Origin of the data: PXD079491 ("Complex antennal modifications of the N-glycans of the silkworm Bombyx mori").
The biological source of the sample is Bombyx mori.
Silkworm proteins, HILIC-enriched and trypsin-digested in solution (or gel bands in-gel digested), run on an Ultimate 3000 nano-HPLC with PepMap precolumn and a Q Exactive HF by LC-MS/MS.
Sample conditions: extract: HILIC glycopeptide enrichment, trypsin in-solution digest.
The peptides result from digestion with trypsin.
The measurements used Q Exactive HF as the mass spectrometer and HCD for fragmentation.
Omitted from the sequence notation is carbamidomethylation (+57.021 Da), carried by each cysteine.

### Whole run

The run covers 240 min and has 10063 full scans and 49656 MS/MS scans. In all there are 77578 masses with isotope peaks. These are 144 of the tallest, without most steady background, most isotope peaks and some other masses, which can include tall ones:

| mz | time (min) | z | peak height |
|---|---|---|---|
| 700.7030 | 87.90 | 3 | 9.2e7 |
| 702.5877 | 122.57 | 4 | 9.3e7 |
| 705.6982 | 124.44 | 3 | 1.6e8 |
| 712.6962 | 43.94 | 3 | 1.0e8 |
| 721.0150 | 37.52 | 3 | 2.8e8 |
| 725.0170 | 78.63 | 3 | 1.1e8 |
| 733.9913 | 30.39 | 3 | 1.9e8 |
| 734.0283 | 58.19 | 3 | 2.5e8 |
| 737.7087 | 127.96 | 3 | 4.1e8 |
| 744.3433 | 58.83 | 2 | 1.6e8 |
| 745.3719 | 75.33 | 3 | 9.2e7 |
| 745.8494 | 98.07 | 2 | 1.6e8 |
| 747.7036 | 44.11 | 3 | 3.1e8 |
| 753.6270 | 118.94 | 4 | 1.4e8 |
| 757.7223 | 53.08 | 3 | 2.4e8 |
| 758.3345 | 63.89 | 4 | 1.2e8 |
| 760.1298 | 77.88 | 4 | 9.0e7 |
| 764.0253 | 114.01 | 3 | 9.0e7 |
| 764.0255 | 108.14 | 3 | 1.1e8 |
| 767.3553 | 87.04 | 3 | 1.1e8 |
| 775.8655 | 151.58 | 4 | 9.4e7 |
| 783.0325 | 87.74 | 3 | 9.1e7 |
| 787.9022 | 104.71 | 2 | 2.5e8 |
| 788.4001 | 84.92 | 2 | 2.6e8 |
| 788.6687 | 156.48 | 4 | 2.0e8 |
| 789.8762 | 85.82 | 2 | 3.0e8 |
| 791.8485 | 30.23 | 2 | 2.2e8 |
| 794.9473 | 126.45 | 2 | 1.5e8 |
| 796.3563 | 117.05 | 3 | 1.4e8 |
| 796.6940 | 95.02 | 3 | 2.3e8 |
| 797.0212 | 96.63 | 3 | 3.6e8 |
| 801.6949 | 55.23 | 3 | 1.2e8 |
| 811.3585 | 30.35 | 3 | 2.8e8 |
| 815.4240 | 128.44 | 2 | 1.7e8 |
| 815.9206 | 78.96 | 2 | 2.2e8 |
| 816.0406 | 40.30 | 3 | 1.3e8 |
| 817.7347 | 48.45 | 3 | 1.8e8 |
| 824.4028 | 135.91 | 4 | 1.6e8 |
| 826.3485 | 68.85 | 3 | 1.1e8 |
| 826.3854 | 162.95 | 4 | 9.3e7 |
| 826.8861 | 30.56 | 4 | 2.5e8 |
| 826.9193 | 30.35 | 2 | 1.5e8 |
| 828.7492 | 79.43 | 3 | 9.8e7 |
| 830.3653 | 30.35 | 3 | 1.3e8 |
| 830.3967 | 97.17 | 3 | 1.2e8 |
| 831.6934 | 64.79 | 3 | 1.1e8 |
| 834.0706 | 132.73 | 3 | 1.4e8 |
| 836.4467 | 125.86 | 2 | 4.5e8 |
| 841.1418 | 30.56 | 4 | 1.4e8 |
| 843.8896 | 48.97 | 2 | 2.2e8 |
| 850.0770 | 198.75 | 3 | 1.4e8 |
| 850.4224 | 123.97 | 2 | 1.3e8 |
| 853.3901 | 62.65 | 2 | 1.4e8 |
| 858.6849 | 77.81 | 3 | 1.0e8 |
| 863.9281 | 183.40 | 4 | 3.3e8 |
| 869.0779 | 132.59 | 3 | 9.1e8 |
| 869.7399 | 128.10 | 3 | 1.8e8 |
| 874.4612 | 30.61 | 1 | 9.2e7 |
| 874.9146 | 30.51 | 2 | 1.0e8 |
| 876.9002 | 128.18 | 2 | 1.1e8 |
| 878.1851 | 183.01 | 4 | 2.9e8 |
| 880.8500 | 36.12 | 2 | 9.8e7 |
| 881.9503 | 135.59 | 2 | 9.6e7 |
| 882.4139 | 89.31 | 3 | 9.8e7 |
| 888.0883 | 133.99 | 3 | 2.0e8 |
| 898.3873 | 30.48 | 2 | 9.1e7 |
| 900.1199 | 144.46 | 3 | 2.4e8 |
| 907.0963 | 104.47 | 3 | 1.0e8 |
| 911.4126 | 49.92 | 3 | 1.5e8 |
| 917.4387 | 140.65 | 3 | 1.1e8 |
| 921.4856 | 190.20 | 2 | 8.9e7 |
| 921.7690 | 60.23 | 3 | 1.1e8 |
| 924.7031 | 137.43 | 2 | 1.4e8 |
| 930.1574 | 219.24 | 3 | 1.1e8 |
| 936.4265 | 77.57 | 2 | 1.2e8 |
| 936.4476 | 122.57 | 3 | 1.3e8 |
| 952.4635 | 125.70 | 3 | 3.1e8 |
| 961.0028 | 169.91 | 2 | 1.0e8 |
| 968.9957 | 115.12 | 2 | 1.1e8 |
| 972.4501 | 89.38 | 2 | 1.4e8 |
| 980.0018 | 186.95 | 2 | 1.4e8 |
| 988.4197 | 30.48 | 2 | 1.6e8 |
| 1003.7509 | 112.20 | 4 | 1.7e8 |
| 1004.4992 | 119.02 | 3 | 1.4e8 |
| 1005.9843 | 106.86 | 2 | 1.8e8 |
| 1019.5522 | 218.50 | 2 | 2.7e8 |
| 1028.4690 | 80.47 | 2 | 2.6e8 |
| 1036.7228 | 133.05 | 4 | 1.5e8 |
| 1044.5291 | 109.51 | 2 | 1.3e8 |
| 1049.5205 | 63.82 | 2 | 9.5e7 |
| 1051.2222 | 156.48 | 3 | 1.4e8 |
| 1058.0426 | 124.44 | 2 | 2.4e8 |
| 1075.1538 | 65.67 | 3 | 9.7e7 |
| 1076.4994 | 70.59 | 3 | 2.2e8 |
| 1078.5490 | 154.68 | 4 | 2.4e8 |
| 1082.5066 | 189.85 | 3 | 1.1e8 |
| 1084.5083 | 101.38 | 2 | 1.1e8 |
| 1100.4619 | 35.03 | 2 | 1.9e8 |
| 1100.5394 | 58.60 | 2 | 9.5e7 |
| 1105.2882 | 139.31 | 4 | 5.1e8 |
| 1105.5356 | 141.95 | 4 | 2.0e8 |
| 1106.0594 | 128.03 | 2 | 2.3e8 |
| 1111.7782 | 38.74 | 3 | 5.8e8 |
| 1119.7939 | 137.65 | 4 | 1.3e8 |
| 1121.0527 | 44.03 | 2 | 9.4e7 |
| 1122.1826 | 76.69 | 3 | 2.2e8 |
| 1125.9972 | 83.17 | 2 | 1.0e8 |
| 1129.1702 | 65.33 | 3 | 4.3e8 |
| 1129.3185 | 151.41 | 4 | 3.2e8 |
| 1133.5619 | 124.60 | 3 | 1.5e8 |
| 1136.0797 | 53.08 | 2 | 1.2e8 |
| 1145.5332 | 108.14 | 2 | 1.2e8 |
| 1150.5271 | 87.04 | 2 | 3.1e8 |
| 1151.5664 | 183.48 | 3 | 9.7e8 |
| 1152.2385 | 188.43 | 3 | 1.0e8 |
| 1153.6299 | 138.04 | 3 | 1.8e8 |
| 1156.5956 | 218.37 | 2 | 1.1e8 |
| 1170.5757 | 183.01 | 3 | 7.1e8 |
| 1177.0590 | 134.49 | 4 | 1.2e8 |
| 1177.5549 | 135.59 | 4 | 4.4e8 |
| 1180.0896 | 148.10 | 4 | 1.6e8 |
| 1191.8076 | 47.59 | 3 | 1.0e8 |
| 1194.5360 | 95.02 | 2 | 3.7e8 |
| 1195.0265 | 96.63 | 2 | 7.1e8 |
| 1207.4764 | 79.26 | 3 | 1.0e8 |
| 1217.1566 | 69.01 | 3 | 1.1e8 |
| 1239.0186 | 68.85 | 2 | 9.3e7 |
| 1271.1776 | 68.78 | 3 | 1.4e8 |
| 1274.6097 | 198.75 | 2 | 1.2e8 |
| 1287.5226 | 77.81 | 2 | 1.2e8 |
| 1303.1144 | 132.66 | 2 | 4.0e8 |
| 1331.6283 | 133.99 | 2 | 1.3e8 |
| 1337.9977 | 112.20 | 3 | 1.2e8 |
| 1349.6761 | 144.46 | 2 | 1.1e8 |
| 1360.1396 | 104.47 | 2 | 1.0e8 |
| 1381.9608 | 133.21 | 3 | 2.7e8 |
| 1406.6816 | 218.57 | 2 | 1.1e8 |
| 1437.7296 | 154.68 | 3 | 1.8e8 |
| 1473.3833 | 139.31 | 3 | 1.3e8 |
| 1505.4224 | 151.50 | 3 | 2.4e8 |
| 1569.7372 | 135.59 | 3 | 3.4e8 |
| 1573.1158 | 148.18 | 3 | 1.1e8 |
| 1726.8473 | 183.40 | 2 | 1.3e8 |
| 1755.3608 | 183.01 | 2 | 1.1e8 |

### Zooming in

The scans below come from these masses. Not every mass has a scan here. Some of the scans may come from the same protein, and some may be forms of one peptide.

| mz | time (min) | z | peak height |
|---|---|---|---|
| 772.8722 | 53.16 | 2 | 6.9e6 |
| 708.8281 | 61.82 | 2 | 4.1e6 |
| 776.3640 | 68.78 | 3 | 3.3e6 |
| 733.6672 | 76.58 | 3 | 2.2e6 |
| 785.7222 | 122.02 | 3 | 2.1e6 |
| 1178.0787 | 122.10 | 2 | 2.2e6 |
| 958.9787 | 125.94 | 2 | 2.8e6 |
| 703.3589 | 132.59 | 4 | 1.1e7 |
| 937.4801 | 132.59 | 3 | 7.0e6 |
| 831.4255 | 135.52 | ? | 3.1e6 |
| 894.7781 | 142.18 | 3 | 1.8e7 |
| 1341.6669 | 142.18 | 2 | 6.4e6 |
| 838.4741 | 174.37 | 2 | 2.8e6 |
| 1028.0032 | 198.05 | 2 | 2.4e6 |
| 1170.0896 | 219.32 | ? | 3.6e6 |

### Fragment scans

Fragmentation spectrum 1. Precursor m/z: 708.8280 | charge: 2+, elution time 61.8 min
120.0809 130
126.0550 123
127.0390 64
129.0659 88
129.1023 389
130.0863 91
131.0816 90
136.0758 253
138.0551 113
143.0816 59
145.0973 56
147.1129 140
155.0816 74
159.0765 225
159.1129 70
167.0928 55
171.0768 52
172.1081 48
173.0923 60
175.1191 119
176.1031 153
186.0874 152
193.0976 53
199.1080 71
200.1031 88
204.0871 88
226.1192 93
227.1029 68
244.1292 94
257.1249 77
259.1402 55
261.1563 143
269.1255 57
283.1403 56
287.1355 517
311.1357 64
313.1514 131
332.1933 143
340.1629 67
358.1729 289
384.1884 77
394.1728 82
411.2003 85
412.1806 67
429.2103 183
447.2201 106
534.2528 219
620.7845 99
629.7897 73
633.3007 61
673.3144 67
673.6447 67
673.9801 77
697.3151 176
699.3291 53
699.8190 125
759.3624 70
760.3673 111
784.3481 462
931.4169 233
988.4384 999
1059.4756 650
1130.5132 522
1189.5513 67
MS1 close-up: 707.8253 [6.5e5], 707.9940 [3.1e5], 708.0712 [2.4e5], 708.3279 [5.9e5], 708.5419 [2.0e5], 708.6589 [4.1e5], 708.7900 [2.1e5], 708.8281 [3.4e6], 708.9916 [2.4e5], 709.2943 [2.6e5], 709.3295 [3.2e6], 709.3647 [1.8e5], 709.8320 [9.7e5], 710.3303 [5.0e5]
Ions assigned: Imm-F at 120.0809, int(AG) at 129.0659, y1-H2O at 129.1023, y1-NH3 at 130.0863, a2 at 131.0816, Imm-Y at 136.0758, int(AA) at 143.0816, y1 at 147.1129, b2 at 159.0765, int(QA-CO) at 172.1081, int(GQ) at 186.0874, int(QA) at 200.1031, y2-NH3 at 244.1292, int(GQA) at 257.1249, a3 at 259.1402, y2 at 261.1563, b3-H2O at 269.1255, b3 at 287.1355, y3 at 332.1933, b4-H2O at 340.1629, b4 at 358.1729, b5-H2O at 411.2003, b5-NH3 at 412.1806, b5 at 429.2103, y4 at 447.2201, y5 at 534.2528, y12-H2O++ at 620.7845, y12++ at 629.7897, b7 at 633.3007, y6 at 697.3151, precursor-H2O++ at 699.8190, y7 at 784.3481, y8 at 931.4169, y9 at 988.4384, y10 at 1059.4756, y11 at 1130.5132
Proposed sequence: TGQAAGFSYSDANK, probability 99%
From: Mitochondrial cytochrome c (cytc, B5AFH2)

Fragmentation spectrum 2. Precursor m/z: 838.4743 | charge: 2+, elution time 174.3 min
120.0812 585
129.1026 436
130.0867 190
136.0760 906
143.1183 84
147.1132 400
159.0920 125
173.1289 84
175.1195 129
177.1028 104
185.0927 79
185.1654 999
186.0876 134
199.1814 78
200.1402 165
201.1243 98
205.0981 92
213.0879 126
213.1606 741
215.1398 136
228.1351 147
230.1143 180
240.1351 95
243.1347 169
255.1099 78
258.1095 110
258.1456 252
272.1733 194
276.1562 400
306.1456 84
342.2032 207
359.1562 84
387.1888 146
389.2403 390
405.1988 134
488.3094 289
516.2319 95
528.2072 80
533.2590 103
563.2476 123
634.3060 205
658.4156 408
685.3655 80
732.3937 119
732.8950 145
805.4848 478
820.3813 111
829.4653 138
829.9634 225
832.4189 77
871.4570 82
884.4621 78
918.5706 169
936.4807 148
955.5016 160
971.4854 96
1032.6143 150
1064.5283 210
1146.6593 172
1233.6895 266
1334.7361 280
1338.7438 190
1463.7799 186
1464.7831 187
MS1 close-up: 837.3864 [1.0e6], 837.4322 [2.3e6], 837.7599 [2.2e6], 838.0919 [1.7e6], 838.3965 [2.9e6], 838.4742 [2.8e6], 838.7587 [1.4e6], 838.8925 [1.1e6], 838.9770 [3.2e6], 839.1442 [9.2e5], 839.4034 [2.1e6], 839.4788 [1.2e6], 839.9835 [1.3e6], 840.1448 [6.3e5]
Ions assigned: Imm-F at 120.0812, y1-H2O at 129.1026, y1-NH3 at 130.0867, y1 at 147.1132, int(FG-CO) at 177.1028, a2 at 185.1654, int(NL-CO) at 200.1402, int(FG) at 205.0981, b2 at 213.1606, int(LE-CO) at 215.1398, int(NL) at 228.1351, int(LE) at 243.1347, y2-H2O at 258.1456, y2 at 276.1562, b3 at 342.2032, y3 at 389.2403, y4 at 488.3094, y6 at 658.4156, y13++ at 732.3937, y13++ isotope at 732.8950, y7 at 805.4848, precursor-H2O++ at 829.4653, precursor-NH3++ at 829.9634, b8 at 871.4570, y8 at 918.5706, y9 at 1032.6143, y10 at 1146.6593, y11 at 1233.6895, y12 at 1334.7361, y13 at 1463.7799, y13 isotope at 1464.7831
Proposed sequence: VLETSNNLFGLVIEK, probability 99%
From: Carboxylesterase type B domain-containing protein (733006, A0A8R2M7F2)

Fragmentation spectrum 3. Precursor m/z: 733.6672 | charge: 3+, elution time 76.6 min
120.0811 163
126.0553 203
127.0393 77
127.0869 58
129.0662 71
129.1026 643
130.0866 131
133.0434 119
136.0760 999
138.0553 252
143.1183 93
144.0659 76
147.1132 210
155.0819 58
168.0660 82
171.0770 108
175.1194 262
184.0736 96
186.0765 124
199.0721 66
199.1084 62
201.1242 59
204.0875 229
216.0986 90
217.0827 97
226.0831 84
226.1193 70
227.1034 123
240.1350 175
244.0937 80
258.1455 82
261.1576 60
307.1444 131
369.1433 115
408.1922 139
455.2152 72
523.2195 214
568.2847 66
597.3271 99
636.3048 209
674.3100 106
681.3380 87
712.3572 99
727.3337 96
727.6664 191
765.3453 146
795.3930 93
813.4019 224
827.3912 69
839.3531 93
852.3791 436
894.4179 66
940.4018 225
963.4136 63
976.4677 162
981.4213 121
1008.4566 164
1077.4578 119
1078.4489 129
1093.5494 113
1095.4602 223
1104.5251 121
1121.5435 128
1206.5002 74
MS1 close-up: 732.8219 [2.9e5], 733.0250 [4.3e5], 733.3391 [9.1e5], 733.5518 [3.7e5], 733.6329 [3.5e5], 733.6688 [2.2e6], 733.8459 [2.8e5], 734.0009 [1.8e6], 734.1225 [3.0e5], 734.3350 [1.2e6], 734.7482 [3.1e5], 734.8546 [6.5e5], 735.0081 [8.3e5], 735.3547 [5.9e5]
Ions assigned: y1-H2O at 129.1026, y1-NH3 at 130.0866, Imm-C(cam) at 133.0434, Imm-Y at 136.0760, y1 at 147.1132, int(DT-H2O) at 199.0721, int(EP-CO) at 199.1084, int(NE-CO) at 216.0986, int(DT) at 217.0827, int(NE-H2O) at 226.0831, int(EP) at 227.1034, b2-H2O at 240.1350, int(NE) at 244.0937, b2 at 258.1455, y2 at 307.1444, y3 at 408.1922, int(PEID) at 455.2152, y4 at 523.2195, b5 at 597.3271, y5 at 636.3048, b11++ at 674.3100, b6 at 712.3572, precursor-H2O+++ at 727.6664, y6 at 765.3453, b7-H2O at 795.3930, b7 at 813.4019, y7 at 852.3791, y8-H2O at 963.4136, b8 at 976.4677, y8 at 981.4213, y9-H2O at 1077.4578, y9-NH3 at 1078.4489, y9 at 1095.4602, b9 at 1104.5251, y10-NH3 at 1206.5002
Proposed sequence: KEPEIDTYQNESEIDTCK, probability 99%
From: Carboxylesterase type B domain-containing protein (733006, A0A8R2M7F2)

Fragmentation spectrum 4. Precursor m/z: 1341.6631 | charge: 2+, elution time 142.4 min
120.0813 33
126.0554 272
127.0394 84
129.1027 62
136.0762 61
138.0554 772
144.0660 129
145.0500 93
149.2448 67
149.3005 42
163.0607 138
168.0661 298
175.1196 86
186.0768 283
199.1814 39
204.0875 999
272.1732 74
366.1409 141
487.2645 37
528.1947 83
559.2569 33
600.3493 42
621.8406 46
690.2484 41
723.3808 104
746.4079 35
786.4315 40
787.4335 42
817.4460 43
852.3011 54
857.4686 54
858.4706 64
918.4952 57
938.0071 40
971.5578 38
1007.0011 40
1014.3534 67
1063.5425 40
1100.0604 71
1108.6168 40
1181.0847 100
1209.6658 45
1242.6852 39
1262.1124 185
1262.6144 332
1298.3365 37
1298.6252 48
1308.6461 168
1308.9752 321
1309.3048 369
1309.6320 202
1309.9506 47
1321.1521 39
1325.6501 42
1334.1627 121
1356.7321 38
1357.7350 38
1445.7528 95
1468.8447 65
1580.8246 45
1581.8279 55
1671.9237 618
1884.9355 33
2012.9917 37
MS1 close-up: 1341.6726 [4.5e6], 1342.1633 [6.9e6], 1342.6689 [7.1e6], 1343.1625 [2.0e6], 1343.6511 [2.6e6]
Ions assigned: Imm-F at 120.0813, y1 at 175.1196, y2 at 272.1732, y4 at 487.2645, b5 at 559.2569, y5 at 600.3493, y6 at 786.4315, y7 at 857.4686
Proposed sequence: IGCEVLGASTDSHFTHLAWINTPR, probability 90%
From: thioredoxin-dependent peroxiredoxin (692638, A0A8R2G729)

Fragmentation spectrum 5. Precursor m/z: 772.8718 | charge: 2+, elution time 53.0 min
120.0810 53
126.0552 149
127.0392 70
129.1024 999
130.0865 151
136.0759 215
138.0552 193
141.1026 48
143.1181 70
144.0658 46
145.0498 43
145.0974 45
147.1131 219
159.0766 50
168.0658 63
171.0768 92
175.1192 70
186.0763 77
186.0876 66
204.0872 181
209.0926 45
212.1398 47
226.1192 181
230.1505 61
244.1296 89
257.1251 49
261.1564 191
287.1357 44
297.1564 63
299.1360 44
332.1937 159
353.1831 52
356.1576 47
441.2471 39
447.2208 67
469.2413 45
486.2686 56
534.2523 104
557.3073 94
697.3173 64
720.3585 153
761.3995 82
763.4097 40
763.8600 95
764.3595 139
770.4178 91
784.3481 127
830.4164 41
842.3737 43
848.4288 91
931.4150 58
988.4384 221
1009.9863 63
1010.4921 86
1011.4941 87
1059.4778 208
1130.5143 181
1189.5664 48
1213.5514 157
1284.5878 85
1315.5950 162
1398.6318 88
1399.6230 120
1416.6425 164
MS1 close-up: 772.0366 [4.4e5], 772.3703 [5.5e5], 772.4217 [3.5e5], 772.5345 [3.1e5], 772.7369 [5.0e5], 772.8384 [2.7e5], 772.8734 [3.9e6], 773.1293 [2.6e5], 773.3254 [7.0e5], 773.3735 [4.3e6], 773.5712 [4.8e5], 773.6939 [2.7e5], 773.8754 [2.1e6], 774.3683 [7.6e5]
Compared with scan 1, the neutral mass is about 128.09 Da heavier. Shared peaks include scan 1's y4, y5, y6, y7, y8, y9, y10 and y11. Moved by the same mass: scan 1's b4 to 486.2686 (b5 here), b5 to 557.3073 (b6 here), b7 to 761.3995 (b8 here).
Ions assigned: Imm-F at 120.0810, y1-H2O at 129.1024, y1-NH3 at 130.0865, Imm-Y at 136.0759, y1 at 147.1131, int(TG) at 159.0766, int(GQ) at 186.0876, b2-H2O at 212.1398, b2 at 230.1505, y2-NH3 at 244.1296, int(GQA) at 257.1251, y2 at 261.1564, int(TGQ) at 287.1357, y3 at 332.1937, y4 at 447.2208, b5-NH3 at 469.2413, b5 at 486.2686, y5 at 534.2523, b6 at 557.3073, y6 at 697.3173, b8 at 761.3995, precursor-H2O++ at 763.8600, precursor-NH3++ at 764.3595, y7 at 784.3481, b9-H2O at 830.4164, b9 at 848.4288, y8 at 931.4150, y9 at 988.4384, b10 at 1011.4941, y10 at 1059.4778, y11 at 1130.5143, b12 at 1213.5514, b13 at 1284.5878, y13 at 1315.5950, b14 at 1398.6318, y14-NH3 at 1399.6230, y14 at 1416.6425
Proposed sequence: KTGQAAGFSYSDANK, probability 99%
From: Mitochondrial cytochrome c (cytc, B5AFH2)

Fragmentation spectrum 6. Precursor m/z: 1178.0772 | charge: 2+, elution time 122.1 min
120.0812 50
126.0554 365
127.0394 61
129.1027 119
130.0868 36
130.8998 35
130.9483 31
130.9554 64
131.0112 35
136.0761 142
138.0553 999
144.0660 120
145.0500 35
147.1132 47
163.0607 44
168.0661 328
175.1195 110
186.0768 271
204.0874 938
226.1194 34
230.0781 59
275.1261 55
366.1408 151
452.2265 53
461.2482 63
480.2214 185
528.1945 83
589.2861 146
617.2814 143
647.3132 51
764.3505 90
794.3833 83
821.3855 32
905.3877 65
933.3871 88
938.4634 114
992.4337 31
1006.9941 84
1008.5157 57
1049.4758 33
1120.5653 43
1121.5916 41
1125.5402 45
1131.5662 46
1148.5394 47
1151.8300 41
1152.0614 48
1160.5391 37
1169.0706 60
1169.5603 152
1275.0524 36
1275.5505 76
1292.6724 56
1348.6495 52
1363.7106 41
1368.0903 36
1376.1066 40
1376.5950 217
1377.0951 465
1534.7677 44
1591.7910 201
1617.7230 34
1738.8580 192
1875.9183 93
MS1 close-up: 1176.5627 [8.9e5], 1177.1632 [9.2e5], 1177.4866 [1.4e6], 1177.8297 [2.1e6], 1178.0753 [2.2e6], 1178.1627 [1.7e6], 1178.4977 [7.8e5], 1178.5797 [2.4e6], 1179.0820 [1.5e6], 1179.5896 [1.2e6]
Ions assigned: Imm-F at 120.0812, y1 at 175.1195, b2 at 230.0781, a4 at 452.2265, y5 at 461.2482, b4 at 480.2214, a5 at 589.2861, b5 at 617.2814, y7 at 647.3132, b6 at 764.3505, y8 at 794.3833, y19++ at 938.4634, b9 at 992.4337, y20++ at 1006.9941, y10 at 1008.5157, y22++ at 1120.5653, y11 at 1121.5916, precursor-H2O++ at 1169.0706, precursor-NH3++ at 1169.5603, y13 at 1292.6724, y14 at 1363.7106, y16 at 1534.7677, y17 at 1591.7910, y18 at 1738.8580, y19 at 1875.9183
Proposed sequence: DNIHHFGGNAGNLTIFGESAGAR, probability 99%
From: Carboxylesterase type B domain-containing protein (733006, A0A8R2M7F2)

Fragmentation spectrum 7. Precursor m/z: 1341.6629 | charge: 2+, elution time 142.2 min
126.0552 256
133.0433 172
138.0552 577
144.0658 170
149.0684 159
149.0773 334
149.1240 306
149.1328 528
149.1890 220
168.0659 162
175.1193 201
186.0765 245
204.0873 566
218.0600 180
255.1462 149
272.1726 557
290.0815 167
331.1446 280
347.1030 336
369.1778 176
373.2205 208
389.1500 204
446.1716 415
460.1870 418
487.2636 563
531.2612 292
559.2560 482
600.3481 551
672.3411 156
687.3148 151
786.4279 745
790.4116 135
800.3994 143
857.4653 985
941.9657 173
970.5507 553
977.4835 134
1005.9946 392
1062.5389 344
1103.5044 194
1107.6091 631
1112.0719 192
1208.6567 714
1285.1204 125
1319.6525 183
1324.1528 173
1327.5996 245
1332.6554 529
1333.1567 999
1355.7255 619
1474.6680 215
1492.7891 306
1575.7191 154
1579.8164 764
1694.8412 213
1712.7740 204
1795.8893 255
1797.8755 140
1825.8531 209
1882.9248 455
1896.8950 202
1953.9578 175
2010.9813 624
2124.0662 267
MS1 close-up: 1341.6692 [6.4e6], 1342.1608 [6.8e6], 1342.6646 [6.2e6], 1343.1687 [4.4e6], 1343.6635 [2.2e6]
The same precursor as scan 4 and at about the same time. The peaks in common include scan 4's b5, y1, y2, y4, y5, y6 and y7.
Ions assigned: Imm-C(cam) at 133.0433, y1 at 175.1193, int(GC) at 218.0600, y2-NH3 at 255.1462, y2 at 272.1726, int(CE) at 290.0815, b3 at 331.1446, int(GCE) at 347.1030, y3 at 373.2205, int(CEV) at 389.1500, int(GCEV) at 446.1716, b4 at 460.1870, y4 at 487.2636, a5 at 531.2612, b5 at 559.2560, y5 at 600.3481, b6 at 672.3411, y6 at 786.4279, y13++ at 790.4116, b8 at 800.3994, y7 at 857.4653, y16++ at 941.9657, y8 at 970.5507, y17++ at 977.4835, y18++ at 1005.9946, y19++ at 1062.5389, b11 at 1103.5044, y9 at 1107.6091, y20++ at 1112.0719, y10 at 1208.6567, y23++ at 1285.1204, b13 at 1327.5996, precursor-H2O++ at 1332.6554, precursor-NH3++ at 1333.1567, y11 at 1355.7255, b14 at 1474.6680, y12 at 1492.7891, b15 at 1575.7191, y13 at 1579.8164, y14 at 1694.8412, b16 at 1712.7740, y15 at 1795.8893, a17 at 1797.8755, b17 at 1825.8531, y16 at 1882.9248, b18 at 1896.8950, y17 at 1953.9578, y18 at 2010.9813, y19 at 2124.0662
Proposed sequence: IGCEVLGASTDSHFTHLAWINTPR, probability 99%
From: thioredoxin-dependent peroxiredoxin (692638, A0A8R2G729)

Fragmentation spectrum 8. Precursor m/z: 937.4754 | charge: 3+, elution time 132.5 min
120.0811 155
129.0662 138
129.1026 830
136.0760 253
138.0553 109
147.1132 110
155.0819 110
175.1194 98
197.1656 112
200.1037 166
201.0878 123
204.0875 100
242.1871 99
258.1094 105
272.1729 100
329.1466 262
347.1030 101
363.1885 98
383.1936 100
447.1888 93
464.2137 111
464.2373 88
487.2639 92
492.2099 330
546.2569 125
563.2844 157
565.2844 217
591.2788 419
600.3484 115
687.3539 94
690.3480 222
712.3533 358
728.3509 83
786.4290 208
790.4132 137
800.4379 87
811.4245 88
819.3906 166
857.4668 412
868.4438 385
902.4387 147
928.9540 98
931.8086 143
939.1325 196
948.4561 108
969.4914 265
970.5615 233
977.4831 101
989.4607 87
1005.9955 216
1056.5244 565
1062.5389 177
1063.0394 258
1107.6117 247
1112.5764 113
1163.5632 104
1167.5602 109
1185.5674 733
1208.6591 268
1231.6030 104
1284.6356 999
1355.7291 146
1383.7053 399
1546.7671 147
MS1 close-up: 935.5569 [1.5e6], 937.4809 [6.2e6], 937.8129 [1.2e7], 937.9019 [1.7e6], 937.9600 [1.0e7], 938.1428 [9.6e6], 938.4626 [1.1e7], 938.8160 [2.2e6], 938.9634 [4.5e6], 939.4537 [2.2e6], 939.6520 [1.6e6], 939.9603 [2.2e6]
Relative to scan 4, this peptide measures about 128.09 Da heavier. Recurring here: scan 4's y1, y2, y4, y5 and y6. Shifted by that mass: scan 4's b5 to 687.3539 (b6 here).
Ions assigned: Imm-F at 120.0811, y1 at 175.1194, b2 at 242.1871, y2 at 272.1729, int(GCE) at 347.1030, y4 at 487.2639, y5 at 600.3484, b6 at 687.3539, b14++ at 728.3509, y6 at 786.4290, y13++ at 790.4132, b7 at 800.4379, b8 at 857.4668, precursor-NH3+++ at 931.8086, b18++ at 977.4831, y18++ at 1005.9955, y19++ at 1062.5389, y19++ isotope at 1063.0394, y9 at 1107.6117, y10 at 1208.6591, b12 at 1231.6030, y11 at 1355.7291
Proposed sequence: KIGCEVLGASTDSHFTHLAWINTPR, probability 99%
From: thioredoxin-dependent peroxiredoxin (692638, A0A8R2G729)
Further peaks fit a co-eluting peptide: AGAEYVVESTGVFTTTDK [z=2] - b2 at 129.0662, y1 at 147.1132, b3 at 200.1037, b4 at 329.1466, y3 at 363.1885, y4 at 464.2373, b5 at 492.2099, y5 at 565.2844, b6 at 591.2788, b7 at 690.3480, y6 at 712.3533, y7 at 811.4245, b8 at 819.3906, y8 at 868.4438, y9 at 969.4914, y10 at 1056.5244, b12 at 1163.5632, y11 at 1185.5674, y12 at 1284.6356, y13 at 1383.7053, y14 at 1546.7671

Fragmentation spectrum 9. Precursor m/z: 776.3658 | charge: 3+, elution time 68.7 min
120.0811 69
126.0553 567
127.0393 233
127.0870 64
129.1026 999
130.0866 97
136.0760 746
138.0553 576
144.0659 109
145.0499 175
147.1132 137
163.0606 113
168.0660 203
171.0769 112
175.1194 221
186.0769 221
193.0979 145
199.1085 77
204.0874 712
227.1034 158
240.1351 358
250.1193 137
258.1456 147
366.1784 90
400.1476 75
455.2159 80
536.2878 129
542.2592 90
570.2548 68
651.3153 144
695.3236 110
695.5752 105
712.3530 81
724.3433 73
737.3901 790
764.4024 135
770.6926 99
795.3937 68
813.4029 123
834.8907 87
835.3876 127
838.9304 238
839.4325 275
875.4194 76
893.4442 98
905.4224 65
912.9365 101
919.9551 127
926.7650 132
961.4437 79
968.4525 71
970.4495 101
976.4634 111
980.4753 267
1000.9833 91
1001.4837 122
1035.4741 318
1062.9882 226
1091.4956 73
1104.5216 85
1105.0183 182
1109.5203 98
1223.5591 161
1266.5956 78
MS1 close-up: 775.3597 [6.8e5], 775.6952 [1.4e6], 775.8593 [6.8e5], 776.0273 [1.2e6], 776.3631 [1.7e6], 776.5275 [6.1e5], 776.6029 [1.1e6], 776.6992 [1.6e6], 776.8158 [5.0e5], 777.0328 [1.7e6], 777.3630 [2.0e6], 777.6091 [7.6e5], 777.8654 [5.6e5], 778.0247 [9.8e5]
Compared with scan 3, the neutral mass is about 128.10 Da heavier. Recurring here: that scan's b2, b6, b7, b8, b9 and y1. Moved by the same mass: scan 3's y3 to 536.2878 (y4 here), y4 to 651.3153 (y5 here), y5 to 764.4024 (y6 here), y6 to 893.4442 (y7 here), y7 to 980.4753 (y8 here).
Ions assigned: y1-H2O at 129.1026, y1-NH3 at 130.0866, Imm-Y at 136.0760, y1 at 147.1132, b2-H2O at 240.1351, b2 at 258.1456, int(PEID) at 455.2159, y4 at 536.2878, y5 at 651.3153, b6-NH3 at 695.3236, b6 at 712.3530, y6 at 764.4024, precursor-NH3+++ at 770.6926, b7-H2O at 795.3937, b7 at 813.4029, y7 at 893.4442, b8 at 976.4634, y8 at 980.4753, y17++ at 1035.4741, b9 at 1104.5216, y9 at 1109.5203, y10 at 1223.5591
Proposed sequence: KEPEIDTYQNESEIDTCKK, probability 99%
From: Carboxylesterase type B domain-containing protein (733006, A0A8R2M7F2)

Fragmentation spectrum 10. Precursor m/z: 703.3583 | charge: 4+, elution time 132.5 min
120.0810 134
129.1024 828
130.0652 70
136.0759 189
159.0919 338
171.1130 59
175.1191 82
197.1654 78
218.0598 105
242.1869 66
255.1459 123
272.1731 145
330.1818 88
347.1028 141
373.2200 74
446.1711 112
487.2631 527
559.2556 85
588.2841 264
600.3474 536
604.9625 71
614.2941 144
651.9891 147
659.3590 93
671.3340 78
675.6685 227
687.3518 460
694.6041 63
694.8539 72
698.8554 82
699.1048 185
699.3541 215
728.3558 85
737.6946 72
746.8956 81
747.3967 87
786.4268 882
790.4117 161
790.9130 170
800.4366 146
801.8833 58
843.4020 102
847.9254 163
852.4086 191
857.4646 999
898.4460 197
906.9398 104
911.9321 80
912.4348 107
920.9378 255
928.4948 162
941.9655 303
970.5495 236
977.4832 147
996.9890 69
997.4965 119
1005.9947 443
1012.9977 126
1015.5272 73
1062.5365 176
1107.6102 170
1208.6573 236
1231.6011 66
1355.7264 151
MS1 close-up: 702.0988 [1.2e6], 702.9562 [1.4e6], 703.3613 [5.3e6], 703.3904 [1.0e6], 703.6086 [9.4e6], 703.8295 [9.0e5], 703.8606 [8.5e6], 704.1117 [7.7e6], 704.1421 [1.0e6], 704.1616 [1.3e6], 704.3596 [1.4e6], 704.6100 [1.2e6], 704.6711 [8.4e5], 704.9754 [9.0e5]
Same neutral mass as scan 8, at another charge and at about the same time. The peaks in common include that scan's y5, y6, y9, y10, y11, y13++, y18++ and y19++.
Ions assigned: Imm-F at 120.0810, Imm-W at 159.0919, int(IG) at 171.1130, y1 at 175.1191, int(GC) at 218.0598, b2 at 242.1869, y2-NH3 at 255.1459, y2 at 272.1731, int(GCE) at 347.1028, y3 at 373.2200, int(GCEV) at 446.1711, y4 at 487.2631, b5 at 588.2841, y5 at 600.3474, b17+++ at 614.2941, b18+++ at 651.9891, a6 at 659.3590, y24++++ at 671.3340, b19+++ at 675.6685, b6 at 687.3518, precursor-H2O++++ at 698.8554, precursor-NH3++++ at 699.1048, precursor-NH3++++ isotope at 699.3541, b14++ at 728.3558, b20+++ at 737.6946, y12++ at 746.8956, y12++ isotope at 747.3967, y6 at 786.4268, y13++ at 790.4117, y13++ isotope at 790.9130, b7 at 800.4366, b15++ at 801.8833, b16-H2O++ at 843.4020, y14++ at 847.9254, b16++ at 852.4086, b8 at 857.4646, y15++ at 898.4460, b17-H2O++ at 911.9321, b17-H2O++ isotope at 912.4348, b17++ at 920.9378, b9 at 928.4948, y16++ at 941.9655, y8 at 970.5495, b18++ at 977.4832, y18-H2O++ at 996.9890, y18-H2O++ isotope at 997.4965, y18++ at 1005.9947, b19++ at 1012.9977, b10 at 1015.5272, y19++ at 1062.5365, y9 at 1107.6102, y10 at 1208.6573, b12 at 1231.6011, y11 at 1355.7264
Proposed sequence: KIGCEVLGASTDSHFTHLAWINTPR, probability 99%
From: thioredoxin-dependent peroxiredoxin (692638, A0A8R2G729)

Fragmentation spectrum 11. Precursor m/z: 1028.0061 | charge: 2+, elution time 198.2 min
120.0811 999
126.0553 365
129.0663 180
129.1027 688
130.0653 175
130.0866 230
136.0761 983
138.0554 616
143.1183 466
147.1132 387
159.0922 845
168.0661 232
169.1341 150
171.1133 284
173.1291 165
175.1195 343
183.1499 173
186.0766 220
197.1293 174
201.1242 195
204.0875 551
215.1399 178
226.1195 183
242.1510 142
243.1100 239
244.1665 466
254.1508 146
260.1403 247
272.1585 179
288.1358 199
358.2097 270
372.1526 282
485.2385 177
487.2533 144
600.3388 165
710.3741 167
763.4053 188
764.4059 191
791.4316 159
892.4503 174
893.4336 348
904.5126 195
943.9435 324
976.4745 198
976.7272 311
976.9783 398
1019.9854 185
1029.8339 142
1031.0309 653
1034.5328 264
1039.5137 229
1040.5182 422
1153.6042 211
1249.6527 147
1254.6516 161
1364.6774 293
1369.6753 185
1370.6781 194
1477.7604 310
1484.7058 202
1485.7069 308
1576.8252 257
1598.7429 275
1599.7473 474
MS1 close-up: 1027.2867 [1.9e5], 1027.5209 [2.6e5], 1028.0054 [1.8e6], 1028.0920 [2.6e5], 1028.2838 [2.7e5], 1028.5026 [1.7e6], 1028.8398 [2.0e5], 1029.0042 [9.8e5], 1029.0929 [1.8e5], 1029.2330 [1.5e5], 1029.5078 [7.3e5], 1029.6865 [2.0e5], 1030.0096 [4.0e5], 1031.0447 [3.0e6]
Ions assigned: Imm-F at 120.0811, y1-H2O at 129.1027, y1-NH3 at 130.0866, Imm-Y at 136.0761, a2 at 143.1183, y1 at 147.1132, Imm-W at 159.0922, b2 at 171.1133, y2 at 244.1665, b3-H2O at 254.1508, b3 at 272.1585, y3 at 358.2097, y4 at 487.2533, y5 at 600.3388, y6 at 763.4053, y7 at 892.4503, y8 at 1039.5137
Proposed sequence: GITWNDDTLFEYLENPK, probability 99%
From: Mitochondrial cytochrome c (cytc, B5AFH2)

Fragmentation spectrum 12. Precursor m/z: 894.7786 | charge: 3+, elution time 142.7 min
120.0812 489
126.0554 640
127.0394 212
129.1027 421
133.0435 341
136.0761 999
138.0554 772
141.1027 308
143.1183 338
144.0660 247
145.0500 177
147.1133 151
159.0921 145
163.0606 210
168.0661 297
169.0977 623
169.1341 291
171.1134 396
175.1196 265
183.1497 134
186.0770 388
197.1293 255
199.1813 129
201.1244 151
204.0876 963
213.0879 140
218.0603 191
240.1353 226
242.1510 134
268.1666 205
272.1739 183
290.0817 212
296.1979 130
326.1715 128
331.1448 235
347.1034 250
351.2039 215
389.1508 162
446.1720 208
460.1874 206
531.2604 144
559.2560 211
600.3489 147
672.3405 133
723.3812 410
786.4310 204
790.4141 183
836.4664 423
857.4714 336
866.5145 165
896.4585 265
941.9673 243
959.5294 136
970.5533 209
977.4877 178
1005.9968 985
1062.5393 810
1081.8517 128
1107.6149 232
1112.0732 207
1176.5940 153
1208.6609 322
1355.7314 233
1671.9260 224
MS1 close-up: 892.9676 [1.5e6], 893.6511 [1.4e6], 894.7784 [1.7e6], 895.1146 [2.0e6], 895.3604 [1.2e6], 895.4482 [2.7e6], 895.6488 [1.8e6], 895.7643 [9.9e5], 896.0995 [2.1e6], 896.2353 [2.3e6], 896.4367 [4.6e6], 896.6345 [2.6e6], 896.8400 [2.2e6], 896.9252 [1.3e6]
The same neutral mass as scan 4, at another charge and at about the same time. Shared peaks include scan 4's b5, y1, y2, y5, y6 and y7.
Ions assigned: Imm-F at 120.0812, Imm-C(cam) at 133.0435, a2 at 143.1183, Imm-W at 159.0921, b2 at 171.1134, y1 at 175.1196, int(LGA) at 242.1510, y2 at 272.1739, b3 at 331.1448, int(GCE) at 347.1034, int(CEV) at 389.1508, int(GCEV) at 446.1720, b4 at 460.1874, a5 at 531.2604, b5 at 559.2560, y5 at 600.3489, b6 at 672.3405, y6 at 786.4310, y13++ at 790.4141, y7 at 857.4714, y16++ at 941.9673, y8 at 970.5533, y17++ at 977.4877, y18++ at 1005.9968, y19++ at 1062.5393, y9 at 1107.6149, y20++ at 1112.0732, y21++ at 1176.5940, y10 at 1208.6609, y11 at 1355.7314
Proposed sequence: IGCEVLGASTDSHFTHLAWINTPR, probability 99%
From: thioredoxin-dependent peroxiredoxin (692638, A0A8R2G729)

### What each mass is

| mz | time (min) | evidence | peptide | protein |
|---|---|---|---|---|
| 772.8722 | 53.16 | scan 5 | KTGQAAGFSYSDANK | cytc |
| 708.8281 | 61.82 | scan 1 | TGQAAGFSYSDANK | cytc |
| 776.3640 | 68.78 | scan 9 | KEPEIDTYQNESEIDTCKK | Carboxylesterase type B domain-containing protein (A0A8R2M7F2) |
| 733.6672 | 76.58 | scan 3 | KEPEIDTYQNESEIDTCK | Carboxylesterase type B domain-containing protein (A0A8R2M7F2) |
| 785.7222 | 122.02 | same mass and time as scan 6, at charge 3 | DNIHHFGGNAGNLTIFGESAGAR | Carboxylesterase type B domain-containing protein (A0A8R2M7F2) |
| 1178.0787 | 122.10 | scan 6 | DNIHHFGGNAGNLTIFGESAGAR | Carboxylesterase type B domain-containing protein (A0A8R2M7F2) |
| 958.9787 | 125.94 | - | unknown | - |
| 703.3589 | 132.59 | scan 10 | KIGCEVLGASTDSHFTHLAWINTPR | thioredoxin-dependent peroxiredoxin (A0A8R2G729) |
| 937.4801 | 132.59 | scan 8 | KIGCEVLGASTDSHFTHLAWINTPR | thioredoxin-dependent peroxiredoxin (A0A8R2G729) |
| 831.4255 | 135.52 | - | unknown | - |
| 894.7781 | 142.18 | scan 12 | IGCEVLGASTDSHFTHLAWINTPR | thioredoxin-dependent peroxiredoxin (A0A8R2G729) |
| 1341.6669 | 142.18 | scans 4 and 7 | IGCEVLGASTDSHFTHLAWINTPR | thioredoxin-dependent peroxiredoxin (A0A8R2G729) |
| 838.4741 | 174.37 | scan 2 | VLETSNNLFGLVIEK | Carboxylesterase type B domain-containing protein (A0A8R2M7F2) |
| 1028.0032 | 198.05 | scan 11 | GITWNDDTLFEYLENPK | cytc |
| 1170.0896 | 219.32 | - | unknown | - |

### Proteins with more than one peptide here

- Scans 1, 5 and 11: 3 peptides of Mitochondrial cytochrome c (cytc, B5AFH2). These scans cover residues 44-58 and 61-77 of its 108 residues.
- Scans 2, 3, 6 and 9: 4 peptides of Carboxylesterase type B domain-containing protein (733006, A0A8R2M7F2). These scans cover residues 273-295, 376-390 and 647-665 of its 843 residues.
- Scans 4, 7, 8, 10 and 12: 2 peptides of thioredoxin-dependent peroxiredoxin (692638, A0A8R2G729). These scans cover residues 116-140 of its 247 residues.